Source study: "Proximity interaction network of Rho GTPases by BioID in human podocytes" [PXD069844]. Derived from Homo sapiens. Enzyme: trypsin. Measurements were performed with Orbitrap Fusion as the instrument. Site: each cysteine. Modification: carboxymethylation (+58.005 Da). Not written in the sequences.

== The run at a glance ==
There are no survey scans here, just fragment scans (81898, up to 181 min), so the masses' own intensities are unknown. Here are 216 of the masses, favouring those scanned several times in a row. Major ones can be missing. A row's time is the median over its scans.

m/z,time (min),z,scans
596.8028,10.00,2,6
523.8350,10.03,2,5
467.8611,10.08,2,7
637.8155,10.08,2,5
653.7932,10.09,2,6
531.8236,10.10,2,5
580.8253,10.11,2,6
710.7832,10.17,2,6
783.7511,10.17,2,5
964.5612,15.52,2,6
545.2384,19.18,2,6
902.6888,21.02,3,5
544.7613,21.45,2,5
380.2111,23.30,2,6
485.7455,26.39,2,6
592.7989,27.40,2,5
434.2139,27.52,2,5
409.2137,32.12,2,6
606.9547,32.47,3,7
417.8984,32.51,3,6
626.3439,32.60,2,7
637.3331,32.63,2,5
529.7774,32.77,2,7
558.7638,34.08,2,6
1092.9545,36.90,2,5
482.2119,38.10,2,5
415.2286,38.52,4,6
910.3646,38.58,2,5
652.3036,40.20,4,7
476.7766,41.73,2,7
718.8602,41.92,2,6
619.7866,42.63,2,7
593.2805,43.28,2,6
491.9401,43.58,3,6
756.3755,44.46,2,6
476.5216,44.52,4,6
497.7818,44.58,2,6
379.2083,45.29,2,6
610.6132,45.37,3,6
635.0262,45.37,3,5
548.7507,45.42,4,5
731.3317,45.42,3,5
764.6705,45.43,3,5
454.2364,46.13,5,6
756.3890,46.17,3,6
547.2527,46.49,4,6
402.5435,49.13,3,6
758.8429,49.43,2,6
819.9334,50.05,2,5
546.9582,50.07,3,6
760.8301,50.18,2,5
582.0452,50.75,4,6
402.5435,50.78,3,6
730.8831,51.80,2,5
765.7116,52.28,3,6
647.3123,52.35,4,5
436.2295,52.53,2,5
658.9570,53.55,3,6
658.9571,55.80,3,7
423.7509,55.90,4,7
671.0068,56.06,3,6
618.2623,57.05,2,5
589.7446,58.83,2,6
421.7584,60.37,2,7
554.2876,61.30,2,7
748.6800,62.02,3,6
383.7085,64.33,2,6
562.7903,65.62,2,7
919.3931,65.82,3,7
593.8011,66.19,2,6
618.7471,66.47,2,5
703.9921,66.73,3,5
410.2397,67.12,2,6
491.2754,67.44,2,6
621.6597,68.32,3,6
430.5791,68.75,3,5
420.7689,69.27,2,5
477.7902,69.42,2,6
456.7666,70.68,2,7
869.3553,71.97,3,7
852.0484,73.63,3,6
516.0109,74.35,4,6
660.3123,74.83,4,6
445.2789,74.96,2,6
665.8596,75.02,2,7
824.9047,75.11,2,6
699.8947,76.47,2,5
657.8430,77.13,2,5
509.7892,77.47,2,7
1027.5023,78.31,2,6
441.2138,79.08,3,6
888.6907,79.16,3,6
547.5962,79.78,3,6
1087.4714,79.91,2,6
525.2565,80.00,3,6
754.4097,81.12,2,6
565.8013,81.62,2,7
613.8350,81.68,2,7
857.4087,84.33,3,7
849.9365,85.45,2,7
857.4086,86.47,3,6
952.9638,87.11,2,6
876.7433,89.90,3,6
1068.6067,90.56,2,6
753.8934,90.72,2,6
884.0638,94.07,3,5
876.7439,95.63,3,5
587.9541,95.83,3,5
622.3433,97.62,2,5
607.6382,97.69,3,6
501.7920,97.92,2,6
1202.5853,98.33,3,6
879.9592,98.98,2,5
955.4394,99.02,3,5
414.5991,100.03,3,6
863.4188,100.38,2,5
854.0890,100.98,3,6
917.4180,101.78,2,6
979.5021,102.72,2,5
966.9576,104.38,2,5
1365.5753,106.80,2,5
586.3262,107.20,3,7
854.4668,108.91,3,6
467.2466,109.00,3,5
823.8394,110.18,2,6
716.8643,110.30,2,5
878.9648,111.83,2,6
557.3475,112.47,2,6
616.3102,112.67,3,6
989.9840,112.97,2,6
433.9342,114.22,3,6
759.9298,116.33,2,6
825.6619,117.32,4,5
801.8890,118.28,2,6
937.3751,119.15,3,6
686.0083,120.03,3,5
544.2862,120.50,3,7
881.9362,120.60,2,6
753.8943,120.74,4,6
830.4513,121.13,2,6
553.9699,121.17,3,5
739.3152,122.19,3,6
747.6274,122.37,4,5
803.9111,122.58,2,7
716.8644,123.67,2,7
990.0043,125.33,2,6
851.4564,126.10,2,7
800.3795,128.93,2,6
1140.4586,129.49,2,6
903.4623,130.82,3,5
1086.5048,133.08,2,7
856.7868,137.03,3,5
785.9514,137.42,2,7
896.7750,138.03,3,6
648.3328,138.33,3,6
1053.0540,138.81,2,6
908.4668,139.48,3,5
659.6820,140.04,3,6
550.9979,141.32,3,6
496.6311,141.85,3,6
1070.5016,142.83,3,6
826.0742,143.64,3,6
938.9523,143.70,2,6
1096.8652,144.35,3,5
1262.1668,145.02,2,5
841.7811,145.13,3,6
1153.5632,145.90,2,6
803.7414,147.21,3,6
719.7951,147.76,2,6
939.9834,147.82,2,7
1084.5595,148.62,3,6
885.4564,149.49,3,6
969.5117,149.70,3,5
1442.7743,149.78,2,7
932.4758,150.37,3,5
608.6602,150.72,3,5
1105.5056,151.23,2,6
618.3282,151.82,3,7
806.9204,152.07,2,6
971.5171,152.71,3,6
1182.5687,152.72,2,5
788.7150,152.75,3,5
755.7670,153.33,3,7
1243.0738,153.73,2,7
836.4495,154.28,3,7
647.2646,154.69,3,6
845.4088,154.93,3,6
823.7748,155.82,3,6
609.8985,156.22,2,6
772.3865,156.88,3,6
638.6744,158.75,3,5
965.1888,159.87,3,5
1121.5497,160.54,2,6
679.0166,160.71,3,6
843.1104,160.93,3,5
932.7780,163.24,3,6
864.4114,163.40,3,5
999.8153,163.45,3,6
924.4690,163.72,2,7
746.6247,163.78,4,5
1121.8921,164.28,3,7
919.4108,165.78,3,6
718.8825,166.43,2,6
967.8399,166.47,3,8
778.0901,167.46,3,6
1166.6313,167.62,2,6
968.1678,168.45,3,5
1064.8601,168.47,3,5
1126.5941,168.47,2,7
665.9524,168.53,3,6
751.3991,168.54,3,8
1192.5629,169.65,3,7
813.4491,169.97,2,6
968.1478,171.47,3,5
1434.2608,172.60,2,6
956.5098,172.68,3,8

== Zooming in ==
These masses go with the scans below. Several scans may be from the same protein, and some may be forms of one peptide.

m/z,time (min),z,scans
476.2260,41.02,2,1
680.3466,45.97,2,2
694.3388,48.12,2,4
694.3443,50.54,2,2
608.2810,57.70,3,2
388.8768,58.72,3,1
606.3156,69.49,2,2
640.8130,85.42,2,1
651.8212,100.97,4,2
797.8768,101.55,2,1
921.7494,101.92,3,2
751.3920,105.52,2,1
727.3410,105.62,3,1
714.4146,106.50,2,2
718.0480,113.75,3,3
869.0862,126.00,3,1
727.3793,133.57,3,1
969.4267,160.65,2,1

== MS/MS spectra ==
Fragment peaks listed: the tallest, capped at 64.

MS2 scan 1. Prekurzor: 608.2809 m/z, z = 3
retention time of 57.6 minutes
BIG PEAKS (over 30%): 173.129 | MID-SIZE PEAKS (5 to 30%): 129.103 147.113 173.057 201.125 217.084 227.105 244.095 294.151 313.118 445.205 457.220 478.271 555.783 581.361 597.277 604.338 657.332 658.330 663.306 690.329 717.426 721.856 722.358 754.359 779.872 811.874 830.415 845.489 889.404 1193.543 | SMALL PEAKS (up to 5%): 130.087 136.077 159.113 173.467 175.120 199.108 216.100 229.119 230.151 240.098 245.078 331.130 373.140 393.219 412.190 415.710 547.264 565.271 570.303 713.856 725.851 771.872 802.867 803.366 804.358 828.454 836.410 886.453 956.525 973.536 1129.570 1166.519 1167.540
Candidates, best first:
1. SLDGASVNENHEIYM[Oxidation]K: very strong, 99%
Source protein: Isoform 2 of Band 4.1-like protein 3 (EPB41L3, Q9Y2J2-2) (or a close relative)
Peak annotations:
- 129.103: y1-H2O
- 130.087: y1-NH3
- 136.077: imm Y
- 147.113: y1
- 173.057: int DG
- 173.129: a2
- 201.125: b2
- 216.100: int GAS
- 230.151: y2-CH4SO
- 244.095: int NE
- 294.151: y2
- 331.130: int DGAS
- 393.219: y3-CH4SO
- 457.220: y3
- 570.303: y4
- 597.277: y9²⁺
- 658.330: y11-CH4SO²⁺
- 690.329: y11²⁺
- 722.358: y13-CH4SO²⁺
- 725.851: y12²⁺
- 754.359: y13²⁺
- 779.872: y14-CH4SO²⁺
- 802.867: y14-H2O²⁺
- 803.366: y14-NH3²⁺
- 811.874: y14²⁺
- 836.410: y6
- 886.453: y7-CH4SO
- 1193.543: y9

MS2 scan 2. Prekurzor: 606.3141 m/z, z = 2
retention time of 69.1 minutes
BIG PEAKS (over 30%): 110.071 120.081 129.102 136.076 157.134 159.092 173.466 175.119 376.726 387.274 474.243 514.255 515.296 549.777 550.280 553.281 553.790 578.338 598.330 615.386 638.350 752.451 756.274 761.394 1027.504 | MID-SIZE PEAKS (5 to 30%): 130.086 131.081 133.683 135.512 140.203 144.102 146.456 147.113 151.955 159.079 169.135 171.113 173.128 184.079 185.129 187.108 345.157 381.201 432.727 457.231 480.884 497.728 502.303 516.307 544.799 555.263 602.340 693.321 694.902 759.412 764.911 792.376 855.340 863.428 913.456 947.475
Candidates, best first:
1. LANCHLDLVR: very strong, 99%
Source protein: F-BAR domain only protein 2 (FCHO2, Q0JRZ9)
Peak annotations:
- 110.071: imm H
- 157.134: a2
- 175.119: y1
- 185.129: b2
- 376.726: y6²⁺
- 387.274: y3
- 457.231: y7²⁺
- 502.303: y4
- 514.255: y8²⁺
- 549.777: y9²⁺
- 550.280: y9²⁺+i
- 615.386: y5
- 752.451: y6
- 913.456: y7
- 1027.504: y8

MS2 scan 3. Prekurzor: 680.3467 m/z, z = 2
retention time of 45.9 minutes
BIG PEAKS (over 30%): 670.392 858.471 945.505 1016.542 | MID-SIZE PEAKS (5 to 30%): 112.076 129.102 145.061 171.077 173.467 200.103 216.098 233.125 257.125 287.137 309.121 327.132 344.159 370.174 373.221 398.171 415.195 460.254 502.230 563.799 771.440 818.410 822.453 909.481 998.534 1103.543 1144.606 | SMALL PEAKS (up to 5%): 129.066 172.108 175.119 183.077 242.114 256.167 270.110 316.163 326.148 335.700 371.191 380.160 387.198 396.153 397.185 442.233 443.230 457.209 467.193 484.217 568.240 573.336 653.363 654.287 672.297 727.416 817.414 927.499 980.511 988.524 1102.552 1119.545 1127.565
Candidates, best first:
1. SGAQASSTPLSPTR: very strong, 99%
Source protein: Prelamin-A/C (LMNA, P02545)
Peak annotations:
- 129.066: int GA
- 145.061: b2
- 172.108: int AQ-CO
- 175.119: y1
- 200.103: int AQ
- 216.098: b3
- 257.125: int GAQ
- 287.137: int QAS
- 316.163: a4
- 326.148: b4-H2O
- 327.132: b4-NH3
- 344.159: b4
- 373.221: y3
- 387.198: a5
- 397.185: b5-H2O
- 398.171: b5-NH3
- 415.195: b5
- 443.230: y4-NH3
- 460.254: y4
- 484.217: b6-H2O
- 502.230: b6
- 563.799: y11-H2O²⁺
- 573.336: y5
- 653.363: y6-NH3
- 670.392: y6
- 672.297: b8-H2O
- 771.440: y7
- 858.471: y8
- 927.499: y9-H2O
- 945.505: y9
- 998.534: y10-H2O
- 1016.542: y10
- 1127.565: y11-NH3
- 1144.606: y11

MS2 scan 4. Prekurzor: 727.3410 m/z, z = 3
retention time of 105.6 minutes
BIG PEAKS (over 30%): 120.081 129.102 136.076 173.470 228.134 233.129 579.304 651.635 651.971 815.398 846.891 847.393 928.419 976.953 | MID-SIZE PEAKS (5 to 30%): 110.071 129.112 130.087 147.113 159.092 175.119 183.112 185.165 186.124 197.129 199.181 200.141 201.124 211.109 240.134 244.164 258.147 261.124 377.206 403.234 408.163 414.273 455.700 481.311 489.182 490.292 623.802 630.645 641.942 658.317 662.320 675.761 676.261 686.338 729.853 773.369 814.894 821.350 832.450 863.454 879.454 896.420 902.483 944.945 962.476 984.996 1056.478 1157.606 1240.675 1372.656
Candidates, best first:
1. INPYM[Oxidation]SSPCHIEMILTEK: very strong, 99%
Source protein: Large ribosomal subunit protein uL22 (RPL17, P18621)
Peak annotations:
- 110.071: imm H
- 129.102: y1-H2O
- 130.087: y1-NH3
- 136.076: imm Y
- 147.113: y1
- 200.141: a2
- 211.109: b2-NH3
- 228.134: b2
- 258.147: y2-H2O
- 377.206: y3
- 408.163: int PYM[Oxidation]
- 490.292: y4
- 651.635: y16³⁺
- 651.971: y16³⁺+i
- 658.317: b6-CH4SO
- 686.338: y11²⁺
- 729.853: y12²⁺
- 773.369: y13²⁺
- 814.894: y14-CH4SO²⁺
- 846.891: y14²⁺
- 847.393: y14²⁺+i
- 863.454: y7
- 896.420: y15-CH4SO²⁺
- 928.419: y15²⁺
- 944.945: y16-CH4SO²⁺
- 976.953: y16²⁺

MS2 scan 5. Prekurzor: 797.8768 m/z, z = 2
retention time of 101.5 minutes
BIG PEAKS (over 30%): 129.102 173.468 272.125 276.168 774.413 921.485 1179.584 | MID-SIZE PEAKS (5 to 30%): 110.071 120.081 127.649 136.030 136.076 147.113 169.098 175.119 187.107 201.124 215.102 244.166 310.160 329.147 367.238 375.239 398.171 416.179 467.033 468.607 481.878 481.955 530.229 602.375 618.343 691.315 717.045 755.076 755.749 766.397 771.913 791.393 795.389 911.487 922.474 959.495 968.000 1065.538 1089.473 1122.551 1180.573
Candidates, best first:
1. [Formyl]-SVGGSGGGSFGDNLVTR: moderate, 80%
2. S[Formyl]VGGSGGGSFGDNLVTR: very weak, 5%
Same sequence; the site is what is uncertain.
Source protein: Prelamin-A/C (LMNA, P02545)
Peak annotations (top candidate):
- 120.081: imm F
- 175.119: y1
- 187.107: a2
- 201.124: int VT
- 215.102: b2
- 272.125: b3
- 276.168: y2
- 329.147: b4
- 375.239: y3
- 398.171: b5-H2O
- 416.179: b5
- 530.229: b7
- 774.413: y7
- 921.485: y8
- 1065.538: y10
- 1122.551: y11
- 1179.584: y12

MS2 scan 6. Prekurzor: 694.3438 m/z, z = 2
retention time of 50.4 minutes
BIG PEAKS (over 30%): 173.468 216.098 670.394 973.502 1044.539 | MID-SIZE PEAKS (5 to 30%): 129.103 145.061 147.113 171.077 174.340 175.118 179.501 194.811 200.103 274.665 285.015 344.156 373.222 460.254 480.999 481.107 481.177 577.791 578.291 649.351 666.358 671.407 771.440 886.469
Compared with scan 3, this peptide measures about 27.99 Da heavier. Recurring here: that scan's b2, b3, b4, y1, y3, y4, y6 and y7. Shifted by that mass: scan 3's y8 to 886.469, y9 to 973.502, y10 to 1044.539.
Candidates, best first:
1. SGAQASS[Formyl]TPLSPTR: strong, 85%
Source protein: Prelamin-A/C (LMNA, P02545)
Peak annotations:
- 145.061: b2
- 175.118: y1
- 200.103: int AQ
- 216.098: b3
- 344.156: b4
- 373.222: y3
- 460.254: y4
- 577.791: y11-H2O²⁺
- 578.291: y11-NH3²⁺
- 670.394: y6
- 771.440: y7
- 886.469: y8
- 973.502: y9
- 1044.539: y10

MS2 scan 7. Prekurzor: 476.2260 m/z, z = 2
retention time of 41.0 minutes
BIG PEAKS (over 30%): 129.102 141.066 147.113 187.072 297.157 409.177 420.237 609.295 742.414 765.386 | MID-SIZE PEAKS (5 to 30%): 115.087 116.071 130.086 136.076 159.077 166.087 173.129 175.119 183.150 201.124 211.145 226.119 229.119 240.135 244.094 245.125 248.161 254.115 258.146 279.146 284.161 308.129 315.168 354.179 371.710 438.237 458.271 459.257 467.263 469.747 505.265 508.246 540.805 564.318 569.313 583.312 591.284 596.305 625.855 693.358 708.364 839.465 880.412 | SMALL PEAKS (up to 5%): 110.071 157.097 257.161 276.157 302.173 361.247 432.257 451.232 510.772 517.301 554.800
Candidates, best first:
1. ADGVTVTCK: very strong, 99%
Source protein: Nectin-2 (NECTIN2, Q92692)
Peak annotations:
- 129.102: y1-H2O
- 130.086: y1-NH3
- 147.113: y1
- 159.077: a2
- 187.072: b2
- 240.135: int GVT-H2O
- 244.094: b3
- 258.146: int GVT
- 284.161: int TVT-H2O
- 302.173: int TVT
- 308.129: y2
- 409.177: y3
- 508.246: y4
- 591.284: y5-H2O
- 609.295: y5
- 708.364: y6
- 765.386: y7
- 880.412: y8
Apparently also in the isolation window: LPPQQIEK, 2+, precursor 476.78. Ions: b2 211.145, y2 276.157, y4 517.301, b5 564.318, y6 742.414, y7 839.465

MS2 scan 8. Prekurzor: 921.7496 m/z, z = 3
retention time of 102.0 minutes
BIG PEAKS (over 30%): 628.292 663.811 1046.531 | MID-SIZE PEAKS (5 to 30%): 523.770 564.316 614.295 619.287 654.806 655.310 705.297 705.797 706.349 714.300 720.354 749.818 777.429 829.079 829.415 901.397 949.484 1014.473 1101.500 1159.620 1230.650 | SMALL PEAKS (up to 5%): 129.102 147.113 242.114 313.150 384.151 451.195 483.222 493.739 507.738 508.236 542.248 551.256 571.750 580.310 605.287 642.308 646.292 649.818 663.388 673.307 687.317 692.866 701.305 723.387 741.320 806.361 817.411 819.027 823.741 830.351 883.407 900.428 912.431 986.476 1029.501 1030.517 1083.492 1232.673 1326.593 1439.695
Candidates, best first: no peptide assigned

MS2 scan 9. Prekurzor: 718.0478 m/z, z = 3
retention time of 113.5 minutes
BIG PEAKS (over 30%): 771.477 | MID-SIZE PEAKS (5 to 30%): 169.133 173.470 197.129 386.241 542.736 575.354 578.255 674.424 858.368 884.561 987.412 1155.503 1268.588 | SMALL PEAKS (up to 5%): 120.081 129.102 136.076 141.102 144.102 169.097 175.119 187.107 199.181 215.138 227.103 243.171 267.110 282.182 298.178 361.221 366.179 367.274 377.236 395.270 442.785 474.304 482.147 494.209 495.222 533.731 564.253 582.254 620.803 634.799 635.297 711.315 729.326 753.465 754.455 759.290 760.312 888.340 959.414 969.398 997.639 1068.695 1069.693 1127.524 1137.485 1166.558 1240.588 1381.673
Candidates, best first:
1. VEHESFEEPALIPVTLSVR: very strong, 99%
Source protein: Nectin-2 (NECTIN2, Q92692)
Peak annotations:
- 120.081: imm F
- 141.102: int PA-CO
- 169.097: int PA
- 169.133: int PV-CO
- 175.119: y1
- 187.107: int SV
- 197.129: int PV
- 215.138: int TL
- 227.103: int EP
- 267.110: int EH
- 282.182: int PAL
- 298.178: int PVT
- 361.221: y3
- 366.179: b3
- 377.236: y7-H2O²⁺
- 386.241: y7²⁺
- 395.270: int PALI
- 442.785: y8²⁺
- 474.304: y4
- 494.209: b8²⁺
- 495.222: b4
- 533.731: b9-H2O²⁺
- 542.736: b9²⁺
- 575.354: y5
- 578.255: b10²⁺
- 582.254: b5
- 634.799: b11²⁺
- 635.297: b11²⁺+i
- 674.424: y6
- 711.315: b6-H2O
- 729.326: b6
- 753.465: y7-H2O
- 754.455: y7-NH3
- 771.477: y7
- 858.368: b7
- 884.561: y8
- 959.414: a8
- 969.398: b8-H2O
- 987.412: b8
- 997.639: y9
- 1137.485: b10-H2O
- 1155.503: b10
- 1240.588: a11
- 1268.588: b11
- 1381.673: b12

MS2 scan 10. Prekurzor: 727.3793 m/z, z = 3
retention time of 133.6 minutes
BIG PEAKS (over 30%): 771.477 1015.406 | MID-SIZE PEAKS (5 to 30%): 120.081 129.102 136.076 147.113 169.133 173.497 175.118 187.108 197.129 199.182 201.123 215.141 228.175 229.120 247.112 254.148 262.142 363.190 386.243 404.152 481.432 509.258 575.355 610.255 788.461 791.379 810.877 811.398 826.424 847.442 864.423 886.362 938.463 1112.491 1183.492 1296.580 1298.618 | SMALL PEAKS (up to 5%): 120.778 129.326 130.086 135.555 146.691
Relative to scan 9, this peptide measures about 27.99 Da heavier. Recurring here: scan 9's y1, y5, y7 and y7²⁺. Shifted by that mass: scan 9's b5 to 610.255, b7 to 886.362, b8 to 1015.406, b10 to 1183.492, b11 to 1296.580.
Candidates, best first:
1. VEHES[Formyl]FEEPALIPVTLSVR: moderate, 80%
2. [Formyl]-VEHESFEEPALIPVTLSVR: very weak, 5%
Same sequence; the site is what is uncertain.
Source protein: Nectin-2 (NECTIN2, Q92692)
Peak annotations (top candidate):
- 120.081: imm F
- 169.133: int PV-CO
- 175.118: y1
- 187.108: int SV
- 197.129: int PV
- 201.123: a2
- 215.141: int TL
- 229.120: b2
- 386.243: y7²⁺
- 575.355: y5
- 610.255: b5
- 771.477: y7
- 886.362: b7
- 1015.406: b8
- 1183.492: b10
- 1296.580: b11

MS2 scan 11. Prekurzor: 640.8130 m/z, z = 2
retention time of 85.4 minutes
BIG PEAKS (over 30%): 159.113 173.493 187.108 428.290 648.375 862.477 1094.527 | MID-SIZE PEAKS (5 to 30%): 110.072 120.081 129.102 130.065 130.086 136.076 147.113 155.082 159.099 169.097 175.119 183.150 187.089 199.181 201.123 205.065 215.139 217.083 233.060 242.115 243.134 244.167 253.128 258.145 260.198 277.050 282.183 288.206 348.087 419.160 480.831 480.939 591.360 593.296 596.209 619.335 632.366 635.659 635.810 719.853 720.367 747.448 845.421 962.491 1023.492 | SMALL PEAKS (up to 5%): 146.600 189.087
Candidates, best first:
1. SVACDVGYPALK: very strong, 99%
Source protein: Integrin alpha-2 (ITGA2, P17301)
Peak annotations:
- 129.102: y1-H2O
- 130.086: y1-NH3
- 136.076: imm Y
- 147.113: y1
- 159.113: a2
- 169.097: b2-H2O
- 187.108: b2
- 205.065: int AC-CO
- 233.060: int AC
- 258.145: b3
- 260.198: y2
- 277.050: int CD
- 282.183: int PAL
- 348.087: int ACD
- 419.160: b4
- 428.290: y4
- 591.360: y5
- 648.375: y6
- 747.448: y7
- 862.477: y8
- 1023.492: y9
- 1094.527: y10

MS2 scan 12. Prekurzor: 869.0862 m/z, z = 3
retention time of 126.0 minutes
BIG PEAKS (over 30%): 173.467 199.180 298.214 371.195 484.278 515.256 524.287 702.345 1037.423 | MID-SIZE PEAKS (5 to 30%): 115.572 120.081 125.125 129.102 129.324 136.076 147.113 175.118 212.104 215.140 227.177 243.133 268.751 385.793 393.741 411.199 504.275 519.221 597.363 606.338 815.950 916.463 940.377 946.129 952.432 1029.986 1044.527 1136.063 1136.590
Candidates, best first:
1. LEQILPNAQLVFSDPSQCDSNTK: strong, 90%
Source protein: F-BAR domain only protein 2 (FCHO2, Q0JRZ9)
Peak annotations:
- 120.081: imm F
- 129.102: y1-H2O
- 147.113: y1
- 215.140: a2
- 243.133: b2
- 371.195: b3
- 411.199: int PNAQ
- 484.278: b4
- 519.221: y9²⁺
- 524.287: int PNAQL
- 597.363: b5
- 940.377: y8
- 1037.423: y9

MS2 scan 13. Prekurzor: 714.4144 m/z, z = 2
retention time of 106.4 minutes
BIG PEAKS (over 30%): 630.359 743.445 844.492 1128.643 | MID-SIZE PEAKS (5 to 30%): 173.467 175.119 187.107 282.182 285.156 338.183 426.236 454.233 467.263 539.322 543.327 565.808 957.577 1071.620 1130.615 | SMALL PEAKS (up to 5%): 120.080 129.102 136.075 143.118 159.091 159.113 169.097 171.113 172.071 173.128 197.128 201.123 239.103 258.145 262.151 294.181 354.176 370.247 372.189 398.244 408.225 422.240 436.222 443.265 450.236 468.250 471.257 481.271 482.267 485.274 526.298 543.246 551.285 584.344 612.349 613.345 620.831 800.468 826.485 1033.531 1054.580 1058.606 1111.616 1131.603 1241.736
Candidates, best first:
1. VSIGNITLSPAISR: very strong, 99%
Source protein: F-BAR domain only protein 2 (FCHO2, Q0JRZ9)
Peak annotations:
- 143.118: int IG-CO
- 159.113: a2
- 169.097: b2-H2O
- 171.113: int IG
- 172.071: int GN
- 173.128: int SI-CO
- 175.119: y1
- 187.107: b2
- 201.123: int SI
- 258.145: int SIG
- 262.151: y2
- 282.182: b3-H2O
- 285.156: int IGN
- 372.189: int SIGN
- 398.244: int IGNI
- 443.265: a5
- 454.233: b5-NH3
- 471.257: b5
- 526.298: y5-NH3
- 543.327: y5
- 584.344: b6
- 612.349: y6-H2O
- 630.359: y6
- 743.445: y7
- 826.485: y8-H2O
- 844.492: y8
- 957.577: y9
- 1071.620: y10
- 1111.616: y11-NH3
- 1128.643: y11
- 1241.736: y12

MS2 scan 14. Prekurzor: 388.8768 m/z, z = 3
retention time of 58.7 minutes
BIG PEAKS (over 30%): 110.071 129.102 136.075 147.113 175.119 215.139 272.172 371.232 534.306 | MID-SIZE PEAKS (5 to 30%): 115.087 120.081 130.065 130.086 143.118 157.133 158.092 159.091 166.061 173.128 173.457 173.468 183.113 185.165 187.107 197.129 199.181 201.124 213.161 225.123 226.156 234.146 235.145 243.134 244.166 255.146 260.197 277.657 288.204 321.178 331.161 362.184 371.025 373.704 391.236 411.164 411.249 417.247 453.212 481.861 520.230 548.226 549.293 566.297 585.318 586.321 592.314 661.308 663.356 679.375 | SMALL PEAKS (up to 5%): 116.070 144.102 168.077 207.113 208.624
Candidates, best first:
1. [Formyl]-TSHGHLIFPK: weak, 55%
2. TS[Formyl]HGHLIFPK: very weak, 20%
3. T[Formyl]SHGHLIFPK: very weak, 10%
Same sequence; the site is what is uncertain.
Source protein: Integrin alpha-2 (ITGA2, P17301)
Peak annotations (top candidate):
- 110.071: imm H
- 120.081: imm F
- 129.102: y1-H2O
- 130.086: y1-NH3
- 147.113: y1
- 226.156: y2-H2O
- 244.166: y2
- 331.161: b6²⁺
- 391.236: y3
- 411.164: b4
- 520.230: a5
- 548.226: b5
- 661.308: b6

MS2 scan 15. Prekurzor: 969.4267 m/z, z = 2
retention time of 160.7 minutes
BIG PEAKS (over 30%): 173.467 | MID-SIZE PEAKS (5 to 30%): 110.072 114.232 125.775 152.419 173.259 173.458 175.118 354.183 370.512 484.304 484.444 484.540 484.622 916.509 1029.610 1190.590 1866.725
Candidates, best first:
1. DCGEDGLCISDLVLDVR: strong, 90%
Source protein: Integrin alpha-2 (ITGA2, P17301)
Peak annotations:
- 175.118: y1
- 916.509: y8
- 1029.610: y9
- 1190.590: y10

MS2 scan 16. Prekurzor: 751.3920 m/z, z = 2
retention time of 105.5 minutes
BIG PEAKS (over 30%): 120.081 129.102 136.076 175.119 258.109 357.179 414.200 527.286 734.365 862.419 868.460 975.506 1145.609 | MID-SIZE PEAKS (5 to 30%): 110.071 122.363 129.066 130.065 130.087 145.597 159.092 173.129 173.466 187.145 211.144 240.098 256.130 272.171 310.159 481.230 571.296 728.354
Candidates, best first:
1. [Formyl]-TQVGLIQYANNPR: strong, 90%
Source protein: Integrin alpha-2 (ITGA2, P17301)
Peak annotations:
- 136.076: imm Y
- 175.119: y1
- 240.098: b2-H2O
- 258.109: b2
- 272.171: y2
- 357.179: b3
- 414.200: b4
- 527.286: b5
- 571.296: y5
- 734.365: y6
- 862.419: y7
- 975.506: y8
- 1145.609: y10

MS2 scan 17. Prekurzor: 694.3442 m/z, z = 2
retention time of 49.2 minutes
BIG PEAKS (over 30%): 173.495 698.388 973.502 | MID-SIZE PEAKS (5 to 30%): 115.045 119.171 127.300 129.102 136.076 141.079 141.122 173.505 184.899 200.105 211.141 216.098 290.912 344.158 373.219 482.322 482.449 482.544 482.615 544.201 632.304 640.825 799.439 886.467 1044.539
The same precursor as scan 6. A modification may sit on another residue here, which would move the fragments between the two sites. The peaks in common include scan 6's b3, b4, y3, y8, y9 and y10.
Candidates, best first:
1. SGAQASSTPLS[Formyl]PTR: moderate, 80%
Source protein: Prelamin-A/C (LMNA, P02545), if the peptide is right
Peak annotations:
- 200.105: int AQ
- 216.098: b3
- 344.158: b4
- 373.219: y3
- 698.388: y6
- 799.439: y7
- 886.467: y8
- 973.502: y9
- 1044.539: y10

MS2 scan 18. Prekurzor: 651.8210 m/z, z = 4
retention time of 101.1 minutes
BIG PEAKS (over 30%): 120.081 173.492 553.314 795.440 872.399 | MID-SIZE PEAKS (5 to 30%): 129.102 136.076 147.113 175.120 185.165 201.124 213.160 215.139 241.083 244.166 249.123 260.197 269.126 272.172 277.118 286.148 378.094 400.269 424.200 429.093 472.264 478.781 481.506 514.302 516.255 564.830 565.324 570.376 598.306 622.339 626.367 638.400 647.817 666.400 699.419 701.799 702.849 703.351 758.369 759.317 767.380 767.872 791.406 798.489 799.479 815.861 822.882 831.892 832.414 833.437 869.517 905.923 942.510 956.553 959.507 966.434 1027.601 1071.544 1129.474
Candidates, best first:
1. ERPGLIEFEECDTASAVEGIKPR: very strong, 98%
Source protein: F-BAR domain only protein 2 (FCHO2, Q0JRZ9)
Peak annotations:
- 120.081: imm F
- 175.120: y1
- 249.123: int EF-CO
- 269.126: b2-NH3
- 272.172: y2
- 277.118: int EF
- 286.148: b2
- 400.269: y3
- 478.781: y9²⁺
- 514.302: y10²⁺
- 553.314: b5
- 564.830: y11²⁺
- 570.376: y5
- 622.339: y12²⁺
- 638.400: a6
- 666.400: b6
- 699.419: y6
- 702.849: y13²⁺
- 703.351: y13²⁺+i
- 758.369: y14-H2O²⁺
- 767.380: y14²⁺
- 795.440: b7
- 798.489: y7
- 815.861: b14-H2O²⁺
- 822.882: y15-H2O²⁺
- 831.892: y15²⁺
- 869.517: y8
- 942.510: b8
- 956.553: y9
- 1027.601: y10
- 1071.544: b9

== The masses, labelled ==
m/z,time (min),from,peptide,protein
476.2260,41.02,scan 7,ADGVTVTCK,NECTIN2
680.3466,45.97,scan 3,SGAQASSTPLSPTR,LMNA
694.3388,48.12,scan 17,SGAQASSTPLS[Formyl]PTR (uncertain),"LMNA, if the peptide is right"
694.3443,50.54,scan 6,SGAQASS[Formyl]TPLSPTR,LMNA
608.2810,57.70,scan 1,SLDGASVNENHEIYM[Oxidation]K,EPB41L3 (or a close relative)
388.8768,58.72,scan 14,[Formyl]-TSHGHLIFPK (site uncertain),ITGA2
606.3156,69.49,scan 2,LANCHLDLVR,FCHO2
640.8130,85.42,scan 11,SVACDVGYPALK,ITGA2
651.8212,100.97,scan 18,ERPGLIEFEECDTASAVEGIKPR,FCHO2
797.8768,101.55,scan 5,[Formyl]-SVGGSGGGSFGDNLVTR (site uncertain),LMNA
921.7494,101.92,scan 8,unlabelled,-
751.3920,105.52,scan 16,[Formyl]-TQVGLIQYANNPR,ITGA2
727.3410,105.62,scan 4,INPYM[Oxidation]SSPCHIEMILTEK,RPL17
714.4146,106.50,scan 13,VSIGNITLSPAISR,FCHO2
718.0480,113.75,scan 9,VEHESFEEPALIPVTLSVR,NECTIN2
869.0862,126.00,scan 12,LEQILPNAQLVFSDPSQCDSNTK,FCHO2
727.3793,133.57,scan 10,VEHES[Formyl]FEEPALIPVTLSVR (site uncertain),NECTIN2
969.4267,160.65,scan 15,DCGEDGLCISDLVLDVR,ITGA2

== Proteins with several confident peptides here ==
- Scans 2, 12, 13 and 18: 4 peptides of F-BAR domain only protein 2 (FCHO2, Q0JRZ9). These scans cover residues 83-92, 263-285, 379-392 and 604-626 of its 810 residues.
- Scans 3, 5 and 6: 2 peptides of Prelamin-A/C (LMNA, P02545). These scans cover residues 12-25 and 628-644 of its 664 residues. Scan 17 may belong here too.
- Scans 7, 9 and 10: 2 peptides of Nectin-2 (NECTIN2, Q92692). These scans cover residues 231-258 of its 538 residues.
- Scans 11, 14, 15 and 16: 4 peptides of Integrin alpha-2 (ITGA2, P17301). These scans cover residues 209-221, 412-421, 788-804 and 873-884 of its 1181 residues.